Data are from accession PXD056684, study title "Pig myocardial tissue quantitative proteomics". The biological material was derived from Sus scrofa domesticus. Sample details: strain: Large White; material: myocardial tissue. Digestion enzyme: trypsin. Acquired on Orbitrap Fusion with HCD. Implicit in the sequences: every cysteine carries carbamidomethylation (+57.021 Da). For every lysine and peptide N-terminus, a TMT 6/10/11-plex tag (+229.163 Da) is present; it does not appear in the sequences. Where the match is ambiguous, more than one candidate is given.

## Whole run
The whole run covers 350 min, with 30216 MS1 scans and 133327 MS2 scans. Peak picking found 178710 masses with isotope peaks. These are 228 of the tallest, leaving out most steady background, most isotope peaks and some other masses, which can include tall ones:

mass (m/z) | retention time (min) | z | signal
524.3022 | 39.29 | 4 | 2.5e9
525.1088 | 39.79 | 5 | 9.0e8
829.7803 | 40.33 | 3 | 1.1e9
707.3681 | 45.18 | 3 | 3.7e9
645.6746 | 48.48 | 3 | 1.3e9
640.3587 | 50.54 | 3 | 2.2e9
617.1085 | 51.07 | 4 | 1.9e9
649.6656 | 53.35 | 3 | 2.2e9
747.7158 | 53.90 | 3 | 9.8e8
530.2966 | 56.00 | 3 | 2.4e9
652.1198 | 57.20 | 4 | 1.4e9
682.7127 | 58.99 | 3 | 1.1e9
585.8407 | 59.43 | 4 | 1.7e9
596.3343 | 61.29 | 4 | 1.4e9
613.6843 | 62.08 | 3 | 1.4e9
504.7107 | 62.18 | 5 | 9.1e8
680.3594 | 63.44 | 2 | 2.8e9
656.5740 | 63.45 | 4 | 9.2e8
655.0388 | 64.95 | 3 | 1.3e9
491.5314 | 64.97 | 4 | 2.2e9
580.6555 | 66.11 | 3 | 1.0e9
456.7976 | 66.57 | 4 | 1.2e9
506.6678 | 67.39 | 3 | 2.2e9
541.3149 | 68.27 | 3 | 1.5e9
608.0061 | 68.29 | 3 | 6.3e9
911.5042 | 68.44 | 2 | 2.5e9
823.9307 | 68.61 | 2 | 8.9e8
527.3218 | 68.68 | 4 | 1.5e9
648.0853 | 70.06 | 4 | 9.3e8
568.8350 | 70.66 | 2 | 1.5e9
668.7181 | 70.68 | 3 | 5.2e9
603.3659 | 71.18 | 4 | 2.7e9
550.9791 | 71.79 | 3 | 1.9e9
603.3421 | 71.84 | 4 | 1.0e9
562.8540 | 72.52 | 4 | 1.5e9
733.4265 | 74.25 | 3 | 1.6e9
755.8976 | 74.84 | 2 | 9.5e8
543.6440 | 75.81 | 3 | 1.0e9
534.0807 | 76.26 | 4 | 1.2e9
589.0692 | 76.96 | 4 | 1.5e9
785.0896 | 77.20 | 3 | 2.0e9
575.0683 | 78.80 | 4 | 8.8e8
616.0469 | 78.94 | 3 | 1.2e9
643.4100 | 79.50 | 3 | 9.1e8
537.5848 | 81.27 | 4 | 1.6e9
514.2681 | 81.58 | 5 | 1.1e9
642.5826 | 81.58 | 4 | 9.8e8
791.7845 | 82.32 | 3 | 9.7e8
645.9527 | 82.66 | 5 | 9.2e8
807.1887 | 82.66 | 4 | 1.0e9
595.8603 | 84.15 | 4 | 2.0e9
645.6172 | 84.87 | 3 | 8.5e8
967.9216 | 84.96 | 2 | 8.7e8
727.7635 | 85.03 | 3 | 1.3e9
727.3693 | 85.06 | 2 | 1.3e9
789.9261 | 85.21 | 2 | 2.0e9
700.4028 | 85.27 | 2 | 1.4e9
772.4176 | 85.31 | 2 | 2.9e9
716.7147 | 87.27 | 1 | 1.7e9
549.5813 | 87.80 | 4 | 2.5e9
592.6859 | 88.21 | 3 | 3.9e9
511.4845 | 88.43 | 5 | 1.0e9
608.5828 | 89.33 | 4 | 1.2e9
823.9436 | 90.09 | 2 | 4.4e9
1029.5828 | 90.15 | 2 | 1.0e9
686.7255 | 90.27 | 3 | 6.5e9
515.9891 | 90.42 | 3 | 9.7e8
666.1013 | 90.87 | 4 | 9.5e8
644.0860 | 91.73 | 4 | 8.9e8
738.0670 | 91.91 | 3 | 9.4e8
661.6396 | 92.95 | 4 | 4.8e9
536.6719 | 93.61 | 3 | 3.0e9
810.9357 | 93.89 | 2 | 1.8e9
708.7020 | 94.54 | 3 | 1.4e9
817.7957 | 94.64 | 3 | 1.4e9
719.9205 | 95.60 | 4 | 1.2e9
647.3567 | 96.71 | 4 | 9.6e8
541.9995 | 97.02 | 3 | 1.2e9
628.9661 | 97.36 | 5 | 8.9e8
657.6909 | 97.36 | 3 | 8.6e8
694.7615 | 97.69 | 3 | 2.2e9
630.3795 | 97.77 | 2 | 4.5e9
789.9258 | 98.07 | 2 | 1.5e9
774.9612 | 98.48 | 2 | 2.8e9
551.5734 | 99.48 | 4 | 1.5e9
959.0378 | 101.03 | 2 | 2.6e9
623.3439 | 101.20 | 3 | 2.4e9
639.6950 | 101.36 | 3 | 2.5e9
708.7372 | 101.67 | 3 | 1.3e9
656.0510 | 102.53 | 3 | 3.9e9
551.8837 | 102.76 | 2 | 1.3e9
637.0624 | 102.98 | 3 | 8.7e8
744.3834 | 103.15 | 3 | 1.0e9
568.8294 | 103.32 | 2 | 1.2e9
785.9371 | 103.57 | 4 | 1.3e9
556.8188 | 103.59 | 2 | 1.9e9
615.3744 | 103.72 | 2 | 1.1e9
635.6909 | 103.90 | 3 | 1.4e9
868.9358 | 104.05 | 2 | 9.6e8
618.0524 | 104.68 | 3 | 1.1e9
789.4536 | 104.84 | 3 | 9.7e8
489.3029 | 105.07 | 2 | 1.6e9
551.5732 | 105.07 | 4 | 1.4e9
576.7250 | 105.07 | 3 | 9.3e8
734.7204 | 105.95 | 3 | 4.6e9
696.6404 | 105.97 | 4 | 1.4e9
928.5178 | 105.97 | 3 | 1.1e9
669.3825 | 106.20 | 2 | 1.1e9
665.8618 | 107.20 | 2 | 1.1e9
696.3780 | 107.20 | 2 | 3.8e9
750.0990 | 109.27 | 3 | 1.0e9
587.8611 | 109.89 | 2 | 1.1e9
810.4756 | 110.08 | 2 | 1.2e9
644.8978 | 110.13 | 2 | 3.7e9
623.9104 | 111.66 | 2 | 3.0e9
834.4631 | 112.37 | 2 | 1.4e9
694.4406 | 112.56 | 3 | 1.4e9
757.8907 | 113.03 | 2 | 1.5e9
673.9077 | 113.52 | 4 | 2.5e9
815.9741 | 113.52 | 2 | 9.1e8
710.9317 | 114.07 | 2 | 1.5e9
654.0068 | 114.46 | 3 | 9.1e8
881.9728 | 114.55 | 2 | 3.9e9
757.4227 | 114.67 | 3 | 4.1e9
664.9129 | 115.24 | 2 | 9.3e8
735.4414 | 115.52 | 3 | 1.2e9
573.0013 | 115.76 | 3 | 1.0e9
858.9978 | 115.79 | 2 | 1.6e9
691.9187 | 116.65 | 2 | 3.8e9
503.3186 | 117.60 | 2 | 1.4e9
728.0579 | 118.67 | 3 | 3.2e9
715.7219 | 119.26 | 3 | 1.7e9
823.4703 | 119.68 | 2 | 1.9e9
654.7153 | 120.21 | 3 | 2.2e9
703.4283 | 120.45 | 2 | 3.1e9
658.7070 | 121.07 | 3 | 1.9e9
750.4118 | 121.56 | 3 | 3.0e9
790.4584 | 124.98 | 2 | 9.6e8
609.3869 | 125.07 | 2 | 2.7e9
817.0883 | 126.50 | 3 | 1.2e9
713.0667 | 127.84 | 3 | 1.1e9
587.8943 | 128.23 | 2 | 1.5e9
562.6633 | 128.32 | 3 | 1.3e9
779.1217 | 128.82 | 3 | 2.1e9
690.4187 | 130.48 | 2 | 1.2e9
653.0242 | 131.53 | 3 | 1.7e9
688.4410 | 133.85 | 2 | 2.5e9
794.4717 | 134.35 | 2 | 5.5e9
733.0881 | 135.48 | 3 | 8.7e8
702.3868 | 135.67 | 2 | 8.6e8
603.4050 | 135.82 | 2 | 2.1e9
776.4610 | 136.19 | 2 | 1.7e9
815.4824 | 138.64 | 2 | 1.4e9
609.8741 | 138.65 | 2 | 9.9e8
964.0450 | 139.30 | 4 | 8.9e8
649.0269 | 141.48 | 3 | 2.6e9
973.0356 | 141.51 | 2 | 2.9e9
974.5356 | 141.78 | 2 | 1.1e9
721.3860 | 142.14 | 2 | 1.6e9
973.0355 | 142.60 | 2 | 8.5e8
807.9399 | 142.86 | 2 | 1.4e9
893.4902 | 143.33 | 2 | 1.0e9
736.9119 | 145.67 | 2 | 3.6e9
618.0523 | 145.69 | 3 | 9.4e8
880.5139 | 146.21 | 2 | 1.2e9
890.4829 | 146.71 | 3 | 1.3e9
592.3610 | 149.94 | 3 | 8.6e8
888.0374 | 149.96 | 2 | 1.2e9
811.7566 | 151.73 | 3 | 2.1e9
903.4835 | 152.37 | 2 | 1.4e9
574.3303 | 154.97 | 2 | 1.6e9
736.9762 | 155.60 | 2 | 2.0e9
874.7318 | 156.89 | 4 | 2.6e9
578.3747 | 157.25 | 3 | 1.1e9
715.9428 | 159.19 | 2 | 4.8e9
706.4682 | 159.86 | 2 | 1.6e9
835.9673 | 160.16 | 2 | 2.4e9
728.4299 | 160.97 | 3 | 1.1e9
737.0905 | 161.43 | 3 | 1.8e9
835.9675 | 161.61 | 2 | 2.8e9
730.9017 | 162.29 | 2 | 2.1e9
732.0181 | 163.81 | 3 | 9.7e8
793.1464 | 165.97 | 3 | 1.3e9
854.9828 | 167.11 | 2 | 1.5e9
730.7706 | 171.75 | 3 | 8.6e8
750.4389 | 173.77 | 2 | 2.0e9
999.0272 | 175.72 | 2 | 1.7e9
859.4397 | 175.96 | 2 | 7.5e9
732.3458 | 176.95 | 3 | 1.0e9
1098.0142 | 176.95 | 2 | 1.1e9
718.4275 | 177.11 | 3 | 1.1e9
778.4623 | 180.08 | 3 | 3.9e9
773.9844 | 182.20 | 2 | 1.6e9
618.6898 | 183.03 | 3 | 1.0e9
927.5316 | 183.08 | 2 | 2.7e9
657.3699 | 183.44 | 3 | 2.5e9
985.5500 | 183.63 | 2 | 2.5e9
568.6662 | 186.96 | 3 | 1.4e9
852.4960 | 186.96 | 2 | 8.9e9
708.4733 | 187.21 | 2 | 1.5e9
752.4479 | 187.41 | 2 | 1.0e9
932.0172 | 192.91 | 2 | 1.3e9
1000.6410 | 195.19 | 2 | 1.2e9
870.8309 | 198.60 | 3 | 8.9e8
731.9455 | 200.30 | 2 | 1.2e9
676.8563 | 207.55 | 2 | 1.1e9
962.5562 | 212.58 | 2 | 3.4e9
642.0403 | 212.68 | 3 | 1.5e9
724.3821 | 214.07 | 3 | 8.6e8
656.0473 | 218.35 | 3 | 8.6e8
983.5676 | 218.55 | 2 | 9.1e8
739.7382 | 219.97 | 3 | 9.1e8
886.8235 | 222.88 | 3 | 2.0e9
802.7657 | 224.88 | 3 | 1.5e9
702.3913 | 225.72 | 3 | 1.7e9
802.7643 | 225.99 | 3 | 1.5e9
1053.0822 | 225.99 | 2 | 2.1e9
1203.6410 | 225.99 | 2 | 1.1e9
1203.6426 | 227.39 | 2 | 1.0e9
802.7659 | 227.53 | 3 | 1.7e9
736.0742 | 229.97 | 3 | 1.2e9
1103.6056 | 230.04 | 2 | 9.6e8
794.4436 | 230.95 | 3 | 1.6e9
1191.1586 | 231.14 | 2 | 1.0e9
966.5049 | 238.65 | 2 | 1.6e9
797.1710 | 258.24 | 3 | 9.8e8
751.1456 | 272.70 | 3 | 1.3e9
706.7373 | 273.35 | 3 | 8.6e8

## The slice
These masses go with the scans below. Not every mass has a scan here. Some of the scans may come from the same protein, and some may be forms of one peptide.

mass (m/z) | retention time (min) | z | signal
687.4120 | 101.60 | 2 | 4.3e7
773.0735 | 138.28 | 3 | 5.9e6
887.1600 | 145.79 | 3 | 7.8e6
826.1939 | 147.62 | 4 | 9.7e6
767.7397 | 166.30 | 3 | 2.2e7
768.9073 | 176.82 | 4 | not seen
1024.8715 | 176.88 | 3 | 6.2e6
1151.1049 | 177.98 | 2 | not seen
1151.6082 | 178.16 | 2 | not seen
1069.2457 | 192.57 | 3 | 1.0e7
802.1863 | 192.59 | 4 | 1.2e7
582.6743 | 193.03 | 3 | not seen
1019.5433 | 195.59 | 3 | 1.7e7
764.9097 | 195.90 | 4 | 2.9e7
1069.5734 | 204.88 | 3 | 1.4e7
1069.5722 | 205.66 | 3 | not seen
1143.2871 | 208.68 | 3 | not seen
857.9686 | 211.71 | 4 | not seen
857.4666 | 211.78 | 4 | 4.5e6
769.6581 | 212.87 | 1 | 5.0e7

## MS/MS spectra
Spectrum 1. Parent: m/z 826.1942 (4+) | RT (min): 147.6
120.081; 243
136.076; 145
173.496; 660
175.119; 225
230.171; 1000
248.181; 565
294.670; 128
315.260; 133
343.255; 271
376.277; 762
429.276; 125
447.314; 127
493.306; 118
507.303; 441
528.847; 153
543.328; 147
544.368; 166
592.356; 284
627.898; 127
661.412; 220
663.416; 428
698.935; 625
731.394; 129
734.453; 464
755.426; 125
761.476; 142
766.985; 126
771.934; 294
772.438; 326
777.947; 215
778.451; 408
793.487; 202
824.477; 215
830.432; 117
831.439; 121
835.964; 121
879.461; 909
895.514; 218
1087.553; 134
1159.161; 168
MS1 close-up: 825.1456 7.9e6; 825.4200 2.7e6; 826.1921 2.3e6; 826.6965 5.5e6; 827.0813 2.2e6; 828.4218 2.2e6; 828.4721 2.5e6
Candidate: SRDLAIQLGMLDPAEKDEQGMPVTAR at M+2, fairly high
From: Peroxiredoxin-6 (PRDX6, Q9TSX9)
Peak assignments:
y1 175.119
whole tag 230.171
b3^2 294.670
b7^2 507.303
y5 543.328
b9^2 592.356
y7 731.394
b5-NH3 755.426
b12^2 771.934
b12^2+i 772.438
y14^2 879.461
y18^2 1087.553

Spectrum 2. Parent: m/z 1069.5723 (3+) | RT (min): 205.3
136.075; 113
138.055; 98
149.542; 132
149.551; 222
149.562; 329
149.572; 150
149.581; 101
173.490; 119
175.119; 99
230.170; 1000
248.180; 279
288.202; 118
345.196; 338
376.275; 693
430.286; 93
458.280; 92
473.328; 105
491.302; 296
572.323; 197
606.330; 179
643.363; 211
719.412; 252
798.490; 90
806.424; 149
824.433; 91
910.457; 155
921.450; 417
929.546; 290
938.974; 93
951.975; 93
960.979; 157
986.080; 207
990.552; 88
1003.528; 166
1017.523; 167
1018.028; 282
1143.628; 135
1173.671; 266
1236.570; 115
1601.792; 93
Candidate: DINAYN[Deamidated]GEEPKETLPFPIIDDK, high
From: Peroxiredoxin-6 (PRDX6, Q9TSX9)
Peak assignments:
imm. Y 136.075
whole tag 230.170
b1 345.196
y1 376.275
a2 430.286
b2 458.280
y2 491.302
b3 572.323
y3 606.330
b4 643.363
y4 719.412
int(PKETL) 798.490
b5 806.424
b12^2 910.457
b6 921.450
y6 929.546
b13-H2O^2 951.975
b13^2 960.979
y13^2 986.080
b14^2 1017.523
b14^2+i 1018.028
y16^2 1143.628
y8 1173.671

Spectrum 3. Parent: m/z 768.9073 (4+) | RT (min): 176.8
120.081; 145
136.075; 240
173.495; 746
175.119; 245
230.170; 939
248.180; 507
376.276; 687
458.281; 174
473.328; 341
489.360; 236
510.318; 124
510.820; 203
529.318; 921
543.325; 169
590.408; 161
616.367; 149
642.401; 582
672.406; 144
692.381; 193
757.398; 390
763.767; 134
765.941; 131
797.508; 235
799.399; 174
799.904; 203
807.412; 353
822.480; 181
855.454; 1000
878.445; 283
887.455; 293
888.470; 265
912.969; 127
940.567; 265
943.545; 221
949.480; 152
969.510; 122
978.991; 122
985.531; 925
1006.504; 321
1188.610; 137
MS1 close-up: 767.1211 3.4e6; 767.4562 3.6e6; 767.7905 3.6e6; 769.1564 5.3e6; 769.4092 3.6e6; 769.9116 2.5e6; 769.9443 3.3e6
Candidate: DLAIQLGMLDPAEKDEQGM[Oxidation]PVTAR, fairly high
From: Peroxiredoxin-6 (PRDX6, Q9TSX9)
Peak assignments:
y1 175.119
whole tag 230.170
b2 458.281
b3 529.318
y5 543.325
b4 642.401
y14-CH4SO^2 855.454
y14-H2O^2 878.445
y14^2 887.455
b7 940.567

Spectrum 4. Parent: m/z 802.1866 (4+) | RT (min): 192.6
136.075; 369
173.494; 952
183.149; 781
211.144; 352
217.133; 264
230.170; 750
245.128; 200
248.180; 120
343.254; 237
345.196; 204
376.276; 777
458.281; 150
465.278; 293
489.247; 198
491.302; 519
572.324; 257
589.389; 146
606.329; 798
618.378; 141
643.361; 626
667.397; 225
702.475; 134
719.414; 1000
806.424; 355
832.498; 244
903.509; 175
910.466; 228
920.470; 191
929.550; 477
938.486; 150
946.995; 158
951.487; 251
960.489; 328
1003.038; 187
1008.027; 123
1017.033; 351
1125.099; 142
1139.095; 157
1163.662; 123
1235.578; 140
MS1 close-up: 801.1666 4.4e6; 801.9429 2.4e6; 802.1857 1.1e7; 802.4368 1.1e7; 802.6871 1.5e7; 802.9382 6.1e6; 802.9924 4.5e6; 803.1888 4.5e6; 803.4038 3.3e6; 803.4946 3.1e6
Against scan 2, this peptide measures about 0.98 Da lighter. The peaks in common include that scan's b3, b4, b5, y1, y2, y3, y4 and y6. Moved by the same mass, divided by the ion's charge: that scan's b6 to 920.470, b13^2 to 960.489, b14^2 to 1017.033.
Candidate: DINAYNGEEPKETLPFPIIDDK, high
From: Peroxiredoxin-6 (PRDX6, Q9TSX9)
Peak assignments:
imm. Y 136.075
int(LP-CO) 183.149
int(LP) 211.144
int(PF-CO) 217.133
whole tag 230.170
int(PF) 245.128
b1 345.196
y1 376.276
b2 458.281
y6^2 465.278
y2 491.302
b3 572.324
y3 606.329
b4 643.361
y4 719.414
b5 806.424
y5 832.498
b6 920.470
y6 929.550
b13-H2O^2 951.487
b13^2 960.489
b14-H2O^2 1008.027
b14^2 1017.033
b16^2 1139.095
b9 1235.578
Likely also present: LVFLGLDNAGK (2+, m/z 802.99): b3 589.389, y4 618.378, b4 702.475, y7 903.509, y9 1163.662

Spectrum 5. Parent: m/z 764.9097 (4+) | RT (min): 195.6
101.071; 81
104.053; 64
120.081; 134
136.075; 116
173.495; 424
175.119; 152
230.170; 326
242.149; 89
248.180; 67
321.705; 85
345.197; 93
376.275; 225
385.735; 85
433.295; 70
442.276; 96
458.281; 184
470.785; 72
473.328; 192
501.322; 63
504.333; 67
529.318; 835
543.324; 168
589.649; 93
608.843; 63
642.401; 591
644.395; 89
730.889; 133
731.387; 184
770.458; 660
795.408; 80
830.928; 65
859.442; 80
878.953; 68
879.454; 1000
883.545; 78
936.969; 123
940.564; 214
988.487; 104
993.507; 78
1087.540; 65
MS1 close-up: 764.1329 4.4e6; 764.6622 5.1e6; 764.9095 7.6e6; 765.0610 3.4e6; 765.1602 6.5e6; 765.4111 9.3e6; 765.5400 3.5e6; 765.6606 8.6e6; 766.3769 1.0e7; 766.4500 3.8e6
Against scan 3, this peptide measures about 15.99 Da lighter. Recurring here: that scan's b2, b3, b4, b7, y1 and y5. Shifted by that mass, divided by the ion's charge: scan 3's y14^2 to 879.454.
Candidate: DLAIQLGMLDPAEKDEQGMPVTAR, high
From: Peroxiredoxin-6 (PRDX6, Q9TSX9)
Peak assignments:
imm. Q 101.071
imm. M 104.053
y1 175.119
whole tag 230.170
int(IQ) 242.149
b1 345.197
b2 458.281
a3 501.322
b3 529.318
y5 543.324
b4 642.401
y11^2 730.889
y7 731.387
b5 770.458
y12^2 795.408
y13^2 830.928
y8 859.442
y14^2 879.454
b6 883.545
y15^2 936.969
b7 940.564
y9 988.487
y16^2 993.507
y18^2 1087.540

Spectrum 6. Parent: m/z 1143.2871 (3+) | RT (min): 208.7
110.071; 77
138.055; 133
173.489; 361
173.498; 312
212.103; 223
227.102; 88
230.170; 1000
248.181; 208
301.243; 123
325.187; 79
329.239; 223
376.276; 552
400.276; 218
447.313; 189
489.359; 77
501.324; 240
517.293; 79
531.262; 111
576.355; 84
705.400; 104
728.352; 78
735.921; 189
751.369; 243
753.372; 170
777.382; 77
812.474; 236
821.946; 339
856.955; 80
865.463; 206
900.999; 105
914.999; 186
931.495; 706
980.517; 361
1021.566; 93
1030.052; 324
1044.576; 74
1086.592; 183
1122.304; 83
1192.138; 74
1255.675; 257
Candidate: VATPVDWKN[Deamidated]GDSVMVLPNIPEEEAK at M+1, fairly high
From: Peroxiredoxin-6 (PRDX6, Q9TSX9)
Peak assignments:
int(PN) 212.103
int(PE) 227.102
whole tag 230.170
a1 301.243
int(LPN) 325.187
b1 329.239
y1 376.276
b2 400.276
y2 447.313
b3 501.324
y3 576.355
y4 705.400
b9^2 735.921
b6 812.474
b11^2 821.946
b12-NH3^2 856.955
b12^2 865.463
b13^2 914.999
y6 931.495
b14^2 980.517
b15^2 1030.052
y7 1044.576
b16^2 1086.592
b18^2 1192.138
y9 1255.675

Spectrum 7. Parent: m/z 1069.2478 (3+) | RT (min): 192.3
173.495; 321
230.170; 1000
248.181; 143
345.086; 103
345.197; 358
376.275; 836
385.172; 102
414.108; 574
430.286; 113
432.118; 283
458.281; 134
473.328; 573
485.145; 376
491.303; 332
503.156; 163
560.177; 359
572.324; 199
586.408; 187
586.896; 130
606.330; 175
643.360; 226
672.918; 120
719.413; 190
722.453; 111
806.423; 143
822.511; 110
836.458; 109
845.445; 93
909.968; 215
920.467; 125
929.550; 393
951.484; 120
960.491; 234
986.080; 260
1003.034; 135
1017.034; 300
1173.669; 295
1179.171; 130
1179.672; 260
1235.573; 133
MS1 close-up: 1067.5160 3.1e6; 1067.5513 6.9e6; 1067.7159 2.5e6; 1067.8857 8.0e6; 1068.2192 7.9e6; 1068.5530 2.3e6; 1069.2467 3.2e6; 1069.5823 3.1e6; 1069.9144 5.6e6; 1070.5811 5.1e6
The same neutral mass as scan 4, in a different charge state and at about the same time. Recurring here: scan 4's b9, b13^2, b14^2, y1, y2, y3, y4 and y6.
Candidate: DINAYNGEEPKETLPFPIIDDK, high
From: Peroxiredoxin-6 (PRDX6, Q9TSX9)
Peak assignments:
whole tag 230.170
b1 345.197
y1 376.275
a2 430.286
b2 458.281
y2 491.303
b3 572.324
y3 606.330
b4 643.360
y4 719.413
b5 806.423
b11^2 845.445
b12^2 909.968
b6 920.467
y6 929.550
b13-H2O^2 951.484
b13^2 960.491
y13^2 986.080
b14^2 1017.034
y8 1173.669
b9 1235.573

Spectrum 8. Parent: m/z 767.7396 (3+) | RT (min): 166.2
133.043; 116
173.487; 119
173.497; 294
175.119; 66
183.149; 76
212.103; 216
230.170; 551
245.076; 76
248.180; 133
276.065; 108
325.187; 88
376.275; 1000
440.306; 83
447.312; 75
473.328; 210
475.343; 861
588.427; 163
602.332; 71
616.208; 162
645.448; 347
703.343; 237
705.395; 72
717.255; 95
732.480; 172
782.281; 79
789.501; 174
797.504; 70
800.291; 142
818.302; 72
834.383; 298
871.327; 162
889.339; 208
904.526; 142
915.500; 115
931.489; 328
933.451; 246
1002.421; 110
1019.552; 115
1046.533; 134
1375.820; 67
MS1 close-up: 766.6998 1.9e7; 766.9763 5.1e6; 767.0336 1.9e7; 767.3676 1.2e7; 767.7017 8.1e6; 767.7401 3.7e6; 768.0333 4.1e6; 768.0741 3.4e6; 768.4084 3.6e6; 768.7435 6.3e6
Candidate: N[Deamidated]GDSVMVLPNIPEEEAK, fairly high
From: Peroxiredoxin-6 (PRDX6, Q9TSX9)
Peak assignments:
whole tag 230.170
int(LPN) 325.187
y1 376.275
y2 447.312
b5 703.343
y4 705.395
b6 834.383
y6 931.489
b7 933.451
b8 1046.533

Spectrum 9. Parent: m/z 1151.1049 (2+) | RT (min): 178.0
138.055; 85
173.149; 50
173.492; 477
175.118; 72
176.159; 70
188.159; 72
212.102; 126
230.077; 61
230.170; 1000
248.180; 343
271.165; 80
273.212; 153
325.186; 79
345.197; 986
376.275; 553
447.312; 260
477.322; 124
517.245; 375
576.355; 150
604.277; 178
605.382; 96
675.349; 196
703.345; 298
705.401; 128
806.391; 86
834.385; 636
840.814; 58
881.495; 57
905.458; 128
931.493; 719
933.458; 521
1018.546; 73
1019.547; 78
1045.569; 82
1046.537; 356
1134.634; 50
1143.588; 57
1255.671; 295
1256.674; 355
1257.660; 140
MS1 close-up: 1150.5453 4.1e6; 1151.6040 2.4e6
Same neutral mass as scan 8, at another charge, but 12 min later. The peaks in common include scan 8's b5, b6, b7, b8, y1, y2, y4 and y6.
Candidate: N[Deamidated]GDSVMVLPNIPEEEAK, high
From: Peroxiredoxin-6 (PRDX6, Q9TSX9)
Peak assignments:
int(PN) 212.102
whole tag 230.170
int(LPN) 325.186
b1 345.197
y1 376.275
y2 447.312
b3 517.245
y3 576.355
b4 604.277
a5 675.349
b5 703.345
y4 705.401
a6 806.391
b6 834.385
a7 905.458
y6 931.493
b7 933.458
a8 1018.546
a8+i 1019.547
b8 1046.537
b9 1143.588
y9 1255.671
y9+i 1256.674

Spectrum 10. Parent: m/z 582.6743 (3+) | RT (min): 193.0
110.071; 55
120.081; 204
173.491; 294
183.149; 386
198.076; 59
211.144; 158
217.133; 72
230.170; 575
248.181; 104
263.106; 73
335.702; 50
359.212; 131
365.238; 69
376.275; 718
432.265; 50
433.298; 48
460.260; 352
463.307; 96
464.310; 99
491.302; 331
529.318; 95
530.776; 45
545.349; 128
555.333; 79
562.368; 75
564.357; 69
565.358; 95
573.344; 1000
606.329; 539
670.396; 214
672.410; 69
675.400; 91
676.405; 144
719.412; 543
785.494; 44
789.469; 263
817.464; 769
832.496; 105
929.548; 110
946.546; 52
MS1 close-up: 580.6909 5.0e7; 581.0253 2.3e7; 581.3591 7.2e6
Against scan 4, the neutral mass is about 1459.72 Da lighter. Recurring here: that scan's y1, y2, y3, y4, y5 and y6.
Candidate: ETLPFPIIDDK, high
From: Peroxiredoxin-6 (PRDX6, Q9TSX9)
Peak assignments:
imm. F 120.081
int(LP-CO) 183.149
int(LP) 211.144
whole tag 230.170
b1 359.212
y1 376.275
a2 432.265
b2 460.260
y2 491.302
a3 545.349
b3-H2O 555.333
b3 573.344
y3 606.329
b4 670.396
y4 719.412
a5 789.469
b5 817.464
y5 832.496
y6 929.548

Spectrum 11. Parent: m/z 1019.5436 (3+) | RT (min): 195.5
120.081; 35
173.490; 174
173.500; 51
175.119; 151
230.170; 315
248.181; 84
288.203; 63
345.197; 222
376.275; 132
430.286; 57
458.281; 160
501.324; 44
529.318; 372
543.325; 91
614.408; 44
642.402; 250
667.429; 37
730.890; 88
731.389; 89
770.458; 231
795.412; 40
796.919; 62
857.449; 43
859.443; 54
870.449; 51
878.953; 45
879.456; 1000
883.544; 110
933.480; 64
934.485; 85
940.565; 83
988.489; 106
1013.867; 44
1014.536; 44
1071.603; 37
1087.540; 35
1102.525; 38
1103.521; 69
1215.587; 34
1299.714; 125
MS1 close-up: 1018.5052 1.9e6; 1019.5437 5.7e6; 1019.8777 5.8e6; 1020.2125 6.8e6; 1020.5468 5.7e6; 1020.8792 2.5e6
Same neutral mass as scan 5, in a different charge state and at about the same time. Shared peaks include that scan's y5, y7, y8, y9, y11^2, y12^2, y14^2 and y18^2.
Candidate: DLAIQLGMLDPAEKDEQGMPVTAR, high
From: Peroxiredoxin-6 (PRDX6, Q9TSX9)
Peak assignments:
y1 175.119
whole tag 230.170
b1 345.197
a2 430.286
b2 458.281
a3 501.324
b3 529.318
y5 543.325
a4 614.408
b4 642.402
y11^2 730.890
y7 731.389
b5 770.458
y12^2 795.412
y8 859.443
y14-H2O^2 870.449
y14^2 879.456
b6 883.544
b7 940.565
y9 988.489
parent-NH3^3 1013.867
b8 1071.603
y18^2 1087.540
y10 1103.521
b10 1299.714

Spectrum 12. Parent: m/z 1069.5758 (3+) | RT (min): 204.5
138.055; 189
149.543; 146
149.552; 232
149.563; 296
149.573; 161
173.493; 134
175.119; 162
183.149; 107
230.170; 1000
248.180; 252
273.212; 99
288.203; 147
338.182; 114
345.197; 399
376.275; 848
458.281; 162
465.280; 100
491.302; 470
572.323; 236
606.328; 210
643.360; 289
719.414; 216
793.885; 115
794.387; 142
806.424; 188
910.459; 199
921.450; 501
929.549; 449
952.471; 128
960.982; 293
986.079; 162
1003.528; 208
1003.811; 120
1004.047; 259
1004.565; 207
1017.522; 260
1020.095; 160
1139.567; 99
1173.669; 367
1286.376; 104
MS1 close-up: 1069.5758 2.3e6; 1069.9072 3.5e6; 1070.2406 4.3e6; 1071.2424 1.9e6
The same precursor as scan 2. Recurring here: that scan's b14^2, y1, y2, y3, y4, y6, y8 and y13^2.
Candidate: DINAYN[Deamidated]GEEPKETLPFPIIDDK, high
From: Peroxiredoxin-6 (PRDX6, Q9TSX9)
Peak assignments:
whole tag 230.170
b1 345.197
y1 376.275
b2 458.281
y6^2 465.280
y2 491.302
b3 572.323
y3 606.328
b4 643.360
y4 719.414
b5 806.424
b12^2 910.459
b6 921.450
y6 929.549
b13-NH3^2 952.471
b13^2 960.982
y13^2 986.079
b14^2 1017.522
y8 1173.669

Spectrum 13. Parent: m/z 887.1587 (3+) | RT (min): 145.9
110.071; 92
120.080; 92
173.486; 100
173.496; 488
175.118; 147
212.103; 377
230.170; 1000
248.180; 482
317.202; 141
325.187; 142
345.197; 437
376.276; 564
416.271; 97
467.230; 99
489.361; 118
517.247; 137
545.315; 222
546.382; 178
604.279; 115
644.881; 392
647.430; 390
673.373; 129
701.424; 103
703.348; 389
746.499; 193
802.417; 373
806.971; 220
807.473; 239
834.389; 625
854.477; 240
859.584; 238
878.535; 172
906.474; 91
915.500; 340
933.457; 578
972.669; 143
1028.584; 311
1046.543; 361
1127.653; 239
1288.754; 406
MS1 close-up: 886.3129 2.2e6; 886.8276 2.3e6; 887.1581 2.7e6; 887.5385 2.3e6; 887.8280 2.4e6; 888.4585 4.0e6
Candidate: N[Deamidated]GDSVMVLPNIPEEEAKK at M+1, low
From: Peroxiredoxin-6 (PRDX6, Q9TSX9), if the peptide is right
Peak assignments:
whole tag 230.170
a1 317.202
int(LPN) 325.187
b1 345.197
y1 376.276
b3 517.247
b4 604.279
y7^2 644.881
y8^2 701.424
b5 703.348
y10^2 806.971
y10^2+i 807.473
b6 834.389
b7 933.457
b8 1046.543
y7 1288.754

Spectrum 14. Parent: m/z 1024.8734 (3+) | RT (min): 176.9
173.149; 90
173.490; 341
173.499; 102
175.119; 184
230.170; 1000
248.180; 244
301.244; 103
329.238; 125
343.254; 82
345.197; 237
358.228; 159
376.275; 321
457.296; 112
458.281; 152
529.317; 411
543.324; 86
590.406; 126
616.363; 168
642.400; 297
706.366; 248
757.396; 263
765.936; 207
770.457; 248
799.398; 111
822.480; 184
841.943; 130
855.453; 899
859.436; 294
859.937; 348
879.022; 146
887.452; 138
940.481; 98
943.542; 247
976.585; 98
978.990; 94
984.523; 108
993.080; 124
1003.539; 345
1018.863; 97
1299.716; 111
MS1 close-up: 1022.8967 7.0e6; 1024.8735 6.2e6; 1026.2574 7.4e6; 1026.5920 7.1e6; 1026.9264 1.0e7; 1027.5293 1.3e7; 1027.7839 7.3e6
Same neutral mass as scan 3, in a different charge state and at about the same time. Recurring here: that scan's b2, b3, b4, y1, y5 and y14^2.
Candidate: DLAIQLGMLDPAEKDEQGM[Oxidation]PVTAR, fairly high
From: Peroxiredoxin-6 (PRDX6, Q9TSX9)
Peak assignments:
y1 175.119
whole tag 230.170
b1 345.197
b2 458.281
b3 529.317
y5 543.324
b4 642.400
b5 770.457
y14-CH4SO^2 855.453
y14^2 887.452
y9-CH4SO 940.481
parent-CH4SO^3 1003.539
parent-H2O^3 1018.863
b10 1299.716

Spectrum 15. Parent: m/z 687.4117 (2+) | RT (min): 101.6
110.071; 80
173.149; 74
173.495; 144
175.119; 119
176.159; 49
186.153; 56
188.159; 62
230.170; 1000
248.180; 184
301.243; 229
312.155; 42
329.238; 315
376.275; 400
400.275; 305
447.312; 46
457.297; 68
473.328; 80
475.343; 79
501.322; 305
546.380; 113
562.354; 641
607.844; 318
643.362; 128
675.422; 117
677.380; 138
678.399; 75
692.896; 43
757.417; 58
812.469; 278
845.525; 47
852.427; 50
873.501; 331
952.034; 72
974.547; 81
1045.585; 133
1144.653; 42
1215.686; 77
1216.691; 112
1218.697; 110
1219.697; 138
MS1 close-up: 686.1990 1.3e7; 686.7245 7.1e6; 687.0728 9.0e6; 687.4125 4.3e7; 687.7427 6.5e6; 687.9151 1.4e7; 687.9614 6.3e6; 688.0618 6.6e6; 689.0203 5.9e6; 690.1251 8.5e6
Candidate: VATPVDWK, high
From: Peroxiredoxin-6 (PRDX6, Q9TSX9)
Peak assignments:
whole tag 230.170
a1 301.243
int(PVD) 312.155
b1 329.238
y1 376.275
b2 400.275
a3 473.328
b3 501.322
y2 562.354
y3 677.380
b6 812.469
y5 873.501
y6 974.547
y7 1045.585

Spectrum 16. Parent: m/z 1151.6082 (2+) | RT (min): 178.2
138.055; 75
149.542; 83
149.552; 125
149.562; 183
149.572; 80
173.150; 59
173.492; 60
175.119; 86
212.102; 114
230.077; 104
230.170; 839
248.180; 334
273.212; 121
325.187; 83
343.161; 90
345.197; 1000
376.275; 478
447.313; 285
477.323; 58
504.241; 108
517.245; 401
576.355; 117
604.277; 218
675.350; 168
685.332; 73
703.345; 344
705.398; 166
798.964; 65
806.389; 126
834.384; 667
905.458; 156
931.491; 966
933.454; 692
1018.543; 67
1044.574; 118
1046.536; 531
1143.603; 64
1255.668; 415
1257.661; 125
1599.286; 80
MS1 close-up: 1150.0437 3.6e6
Candidate: N[Deamidated]GDSVMVLPNIPEEEAK at M+1, medium
From: Peroxiredoxin-6 (PRDX6, Q9TSX9), if the peptide is right
Peak assignments:
int(PN) 212.102
whole tag 230.170
int(LPN) 325.187
b1 345.197
y1 376.275
y2 447.313
b3 517.245
y3 576.355
b4 604.277
a5 675.350
b5-H2O 685.332
b5 703.345
y4 705.398
a6 806.389
b6 834.384
a7 905.458
y6 931.491
b7 933.454
a8 1018.543
y7 1044.574
b8 1046.536
y9 1255.668

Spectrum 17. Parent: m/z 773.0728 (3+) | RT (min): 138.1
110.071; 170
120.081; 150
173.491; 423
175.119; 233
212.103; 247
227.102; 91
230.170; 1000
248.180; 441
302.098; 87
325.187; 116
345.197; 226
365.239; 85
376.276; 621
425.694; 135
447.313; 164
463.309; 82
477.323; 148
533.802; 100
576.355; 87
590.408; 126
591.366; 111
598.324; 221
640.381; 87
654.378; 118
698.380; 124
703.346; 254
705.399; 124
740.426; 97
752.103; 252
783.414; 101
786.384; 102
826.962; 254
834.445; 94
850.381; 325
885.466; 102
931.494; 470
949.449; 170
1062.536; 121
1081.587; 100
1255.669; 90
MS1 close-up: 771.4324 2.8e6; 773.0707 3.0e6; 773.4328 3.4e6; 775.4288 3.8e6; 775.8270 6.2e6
Compared with scan 8, this peptide measures about 16.00 Da heavier. Shared peaks include that scan's b5, y1, y2, y4 and y6. Moved by the same mass: scan 8's b6 to 850.381, b7 to 949.449, b8 to 1062.536.
Candidate: N[Deamidated]GDSVM[Oxidation]VLPNIPEEEAK, high
From: Peroxiredoxin-6 (PRDX6, Q9TSX9)
Peak assignments:
whole tag 230.170
int(LPN) 325.187
b1 345.197
y1 376.276
y2 447.313
y3 576.355
b5 703.346
y4 705.399
b6-CH4SO 786.384
y5 834.445
b6 850.381
y6 931.494
b7 949.449
b8 1062.536
y9 1255.669

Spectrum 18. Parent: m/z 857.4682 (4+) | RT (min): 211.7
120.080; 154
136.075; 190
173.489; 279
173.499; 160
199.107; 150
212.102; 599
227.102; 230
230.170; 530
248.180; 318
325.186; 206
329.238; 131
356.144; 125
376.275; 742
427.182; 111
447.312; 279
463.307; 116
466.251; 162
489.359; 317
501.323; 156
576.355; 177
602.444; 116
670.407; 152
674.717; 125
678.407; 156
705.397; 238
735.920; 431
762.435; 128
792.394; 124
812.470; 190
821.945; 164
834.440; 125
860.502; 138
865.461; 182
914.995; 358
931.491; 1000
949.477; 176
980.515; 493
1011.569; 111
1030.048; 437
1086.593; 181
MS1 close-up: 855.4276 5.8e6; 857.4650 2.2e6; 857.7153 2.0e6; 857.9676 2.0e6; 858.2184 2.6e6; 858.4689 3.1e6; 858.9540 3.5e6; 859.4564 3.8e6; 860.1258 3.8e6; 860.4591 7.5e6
Compared with scan 8, the neutral mass is about 1125.65 Da heavier. Shared peaks include that scan's y1, y2, y4 and y6.
Candidate: VATPVDWKN[Deamidated]GDSVMVLPNIPEEEAK, high
From: Peroxiredoxin-6 (PRDX6, Q9TSX9)
Peak assignments:
int(TP) 199.107
int(PN) 212.102
int(PE) 227.102
whole tag 230.170
int(LPN) 325.186
b1 329.238
int(PEE) 356.144
y1 376.275
y2 447.312
y6^2 466.251
b3 501.323
y3 576.355
b8^2 678.407
y4 705.397
b9^2 735.920
b6 812.470
b11^2 821.945
y5 834.440
b12^2 865.461
b13^2 914.995
y6 931.491
b14^2 980.515
b15^2 1030.048
b16^2 1086.593

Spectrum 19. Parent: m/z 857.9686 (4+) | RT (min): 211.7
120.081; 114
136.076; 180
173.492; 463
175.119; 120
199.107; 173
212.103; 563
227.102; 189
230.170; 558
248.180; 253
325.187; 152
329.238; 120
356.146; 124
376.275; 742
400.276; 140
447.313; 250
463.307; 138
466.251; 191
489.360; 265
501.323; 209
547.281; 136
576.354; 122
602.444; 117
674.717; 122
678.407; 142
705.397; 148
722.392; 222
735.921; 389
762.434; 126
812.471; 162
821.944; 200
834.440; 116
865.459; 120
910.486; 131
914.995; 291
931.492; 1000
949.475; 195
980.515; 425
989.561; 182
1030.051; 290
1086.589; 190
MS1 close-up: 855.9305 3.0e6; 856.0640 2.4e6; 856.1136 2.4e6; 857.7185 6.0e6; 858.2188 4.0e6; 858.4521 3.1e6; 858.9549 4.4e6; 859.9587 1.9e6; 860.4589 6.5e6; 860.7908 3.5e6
Candidate: VATPVDWKN[Deamidated]GDSVMVLPNIPEEEAK at M+2, fairly high
From: Peroxiredoxin-6 (PRDX6, Q9TSX9)
Peak assignments:
int(TP) 199.107
int(PN) 212.103
int(PE) 227.102
whole tag 230.170
int(LPN) 325.187
b1 329.238
int(PEE) 356.146
y1 376.275
b2 400.276
y2 447.313
y6^2 466.251
b3 501.323
y3 576.354
b8^2 678.407
y4 705.397
b9^2 735.921
b6 812.471
b11^2 821.944
y5 834.440
b12^2 865.459
b13^2 914.995
y6 931.492
b14^2 980.515
b15^2 1030.051
b16^2 1086.589

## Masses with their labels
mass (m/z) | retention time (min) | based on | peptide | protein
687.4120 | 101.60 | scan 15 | VATPVDWK | PRDX6
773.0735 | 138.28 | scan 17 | N[Deamidated]GDSVM[Oxidation]VLPNIPEEEAK | PRDX6
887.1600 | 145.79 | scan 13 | N[Deamidated]GDSVMVLPNIPEEEAKK at M+1 (only a guess) | PRDX6, if the peptide is right
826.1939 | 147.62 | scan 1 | SRDLAIQLGMLDPAEKDEQGMPVTAR at M+2 | PRDX6
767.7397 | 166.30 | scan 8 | N[Deamidated]GDSVMVLPNIPEEEAK | PRDX6
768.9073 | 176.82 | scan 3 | DLAIQLGMLDPAEKDEQGM[Oxidation]PVTAR | PRDX6
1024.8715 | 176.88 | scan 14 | DLAIQLGMLDPAEKDEQGM[Oxidation]PVTAR | PRDX6
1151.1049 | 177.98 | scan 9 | N[Deamidated]GDSVMVLPNIPEEEAK | PRDX6
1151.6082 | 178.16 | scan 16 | N[Deamidated]GDSVMVLPNIPEEEAK at M+1 (uncertain) | PRDX6, if the peptide is right
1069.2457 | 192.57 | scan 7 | DINAYNGEEPKETLPFPIIDDK | PRDX6
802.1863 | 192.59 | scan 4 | DINAYNGEEPKETLPFPIIDDK | PRDX6
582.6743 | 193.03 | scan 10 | ETLPFPIIDDK | PRDX6
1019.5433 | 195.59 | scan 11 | DLAIQLGMLDPAEKDEQGMPVTAR | PRDX6
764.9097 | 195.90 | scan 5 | DLAIQLGMLDPAEKDEQGMPVTAR | PRDX6
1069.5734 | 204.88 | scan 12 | DINAYN[Deamidated]GEEPKETLPFPIIDDK | PRDX6
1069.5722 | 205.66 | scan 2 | DINAYN[Deamidated]GEEPKETLPFPIIDDK | PRDX6
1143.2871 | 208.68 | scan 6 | VATPVDWKN[Deamidated]GDSVMVLPNIPEEEAK at M+1 | PRDX6
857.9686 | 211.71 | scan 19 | VATPVDWKN[Deamidated]GDSVMVLPNIPEEEAK at M+2 | PRDX6
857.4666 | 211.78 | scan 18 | VATPVDWKN[Deamidated]GDSVMVLPNIPEEEAK | PRDX6
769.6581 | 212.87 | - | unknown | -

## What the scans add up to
- Scans 1, 2, 3, 4, 5, 6, 7, 8, 9, 10, 11, 12, 14, 15, 17, 18 and 19: 7 peptides of Peroxiredoxin-6 (PRDX6, Q9TSX9). These scans cover residues 85-132 and 175-199 of its 224 residues. Scans 13 and 16 may belong here too.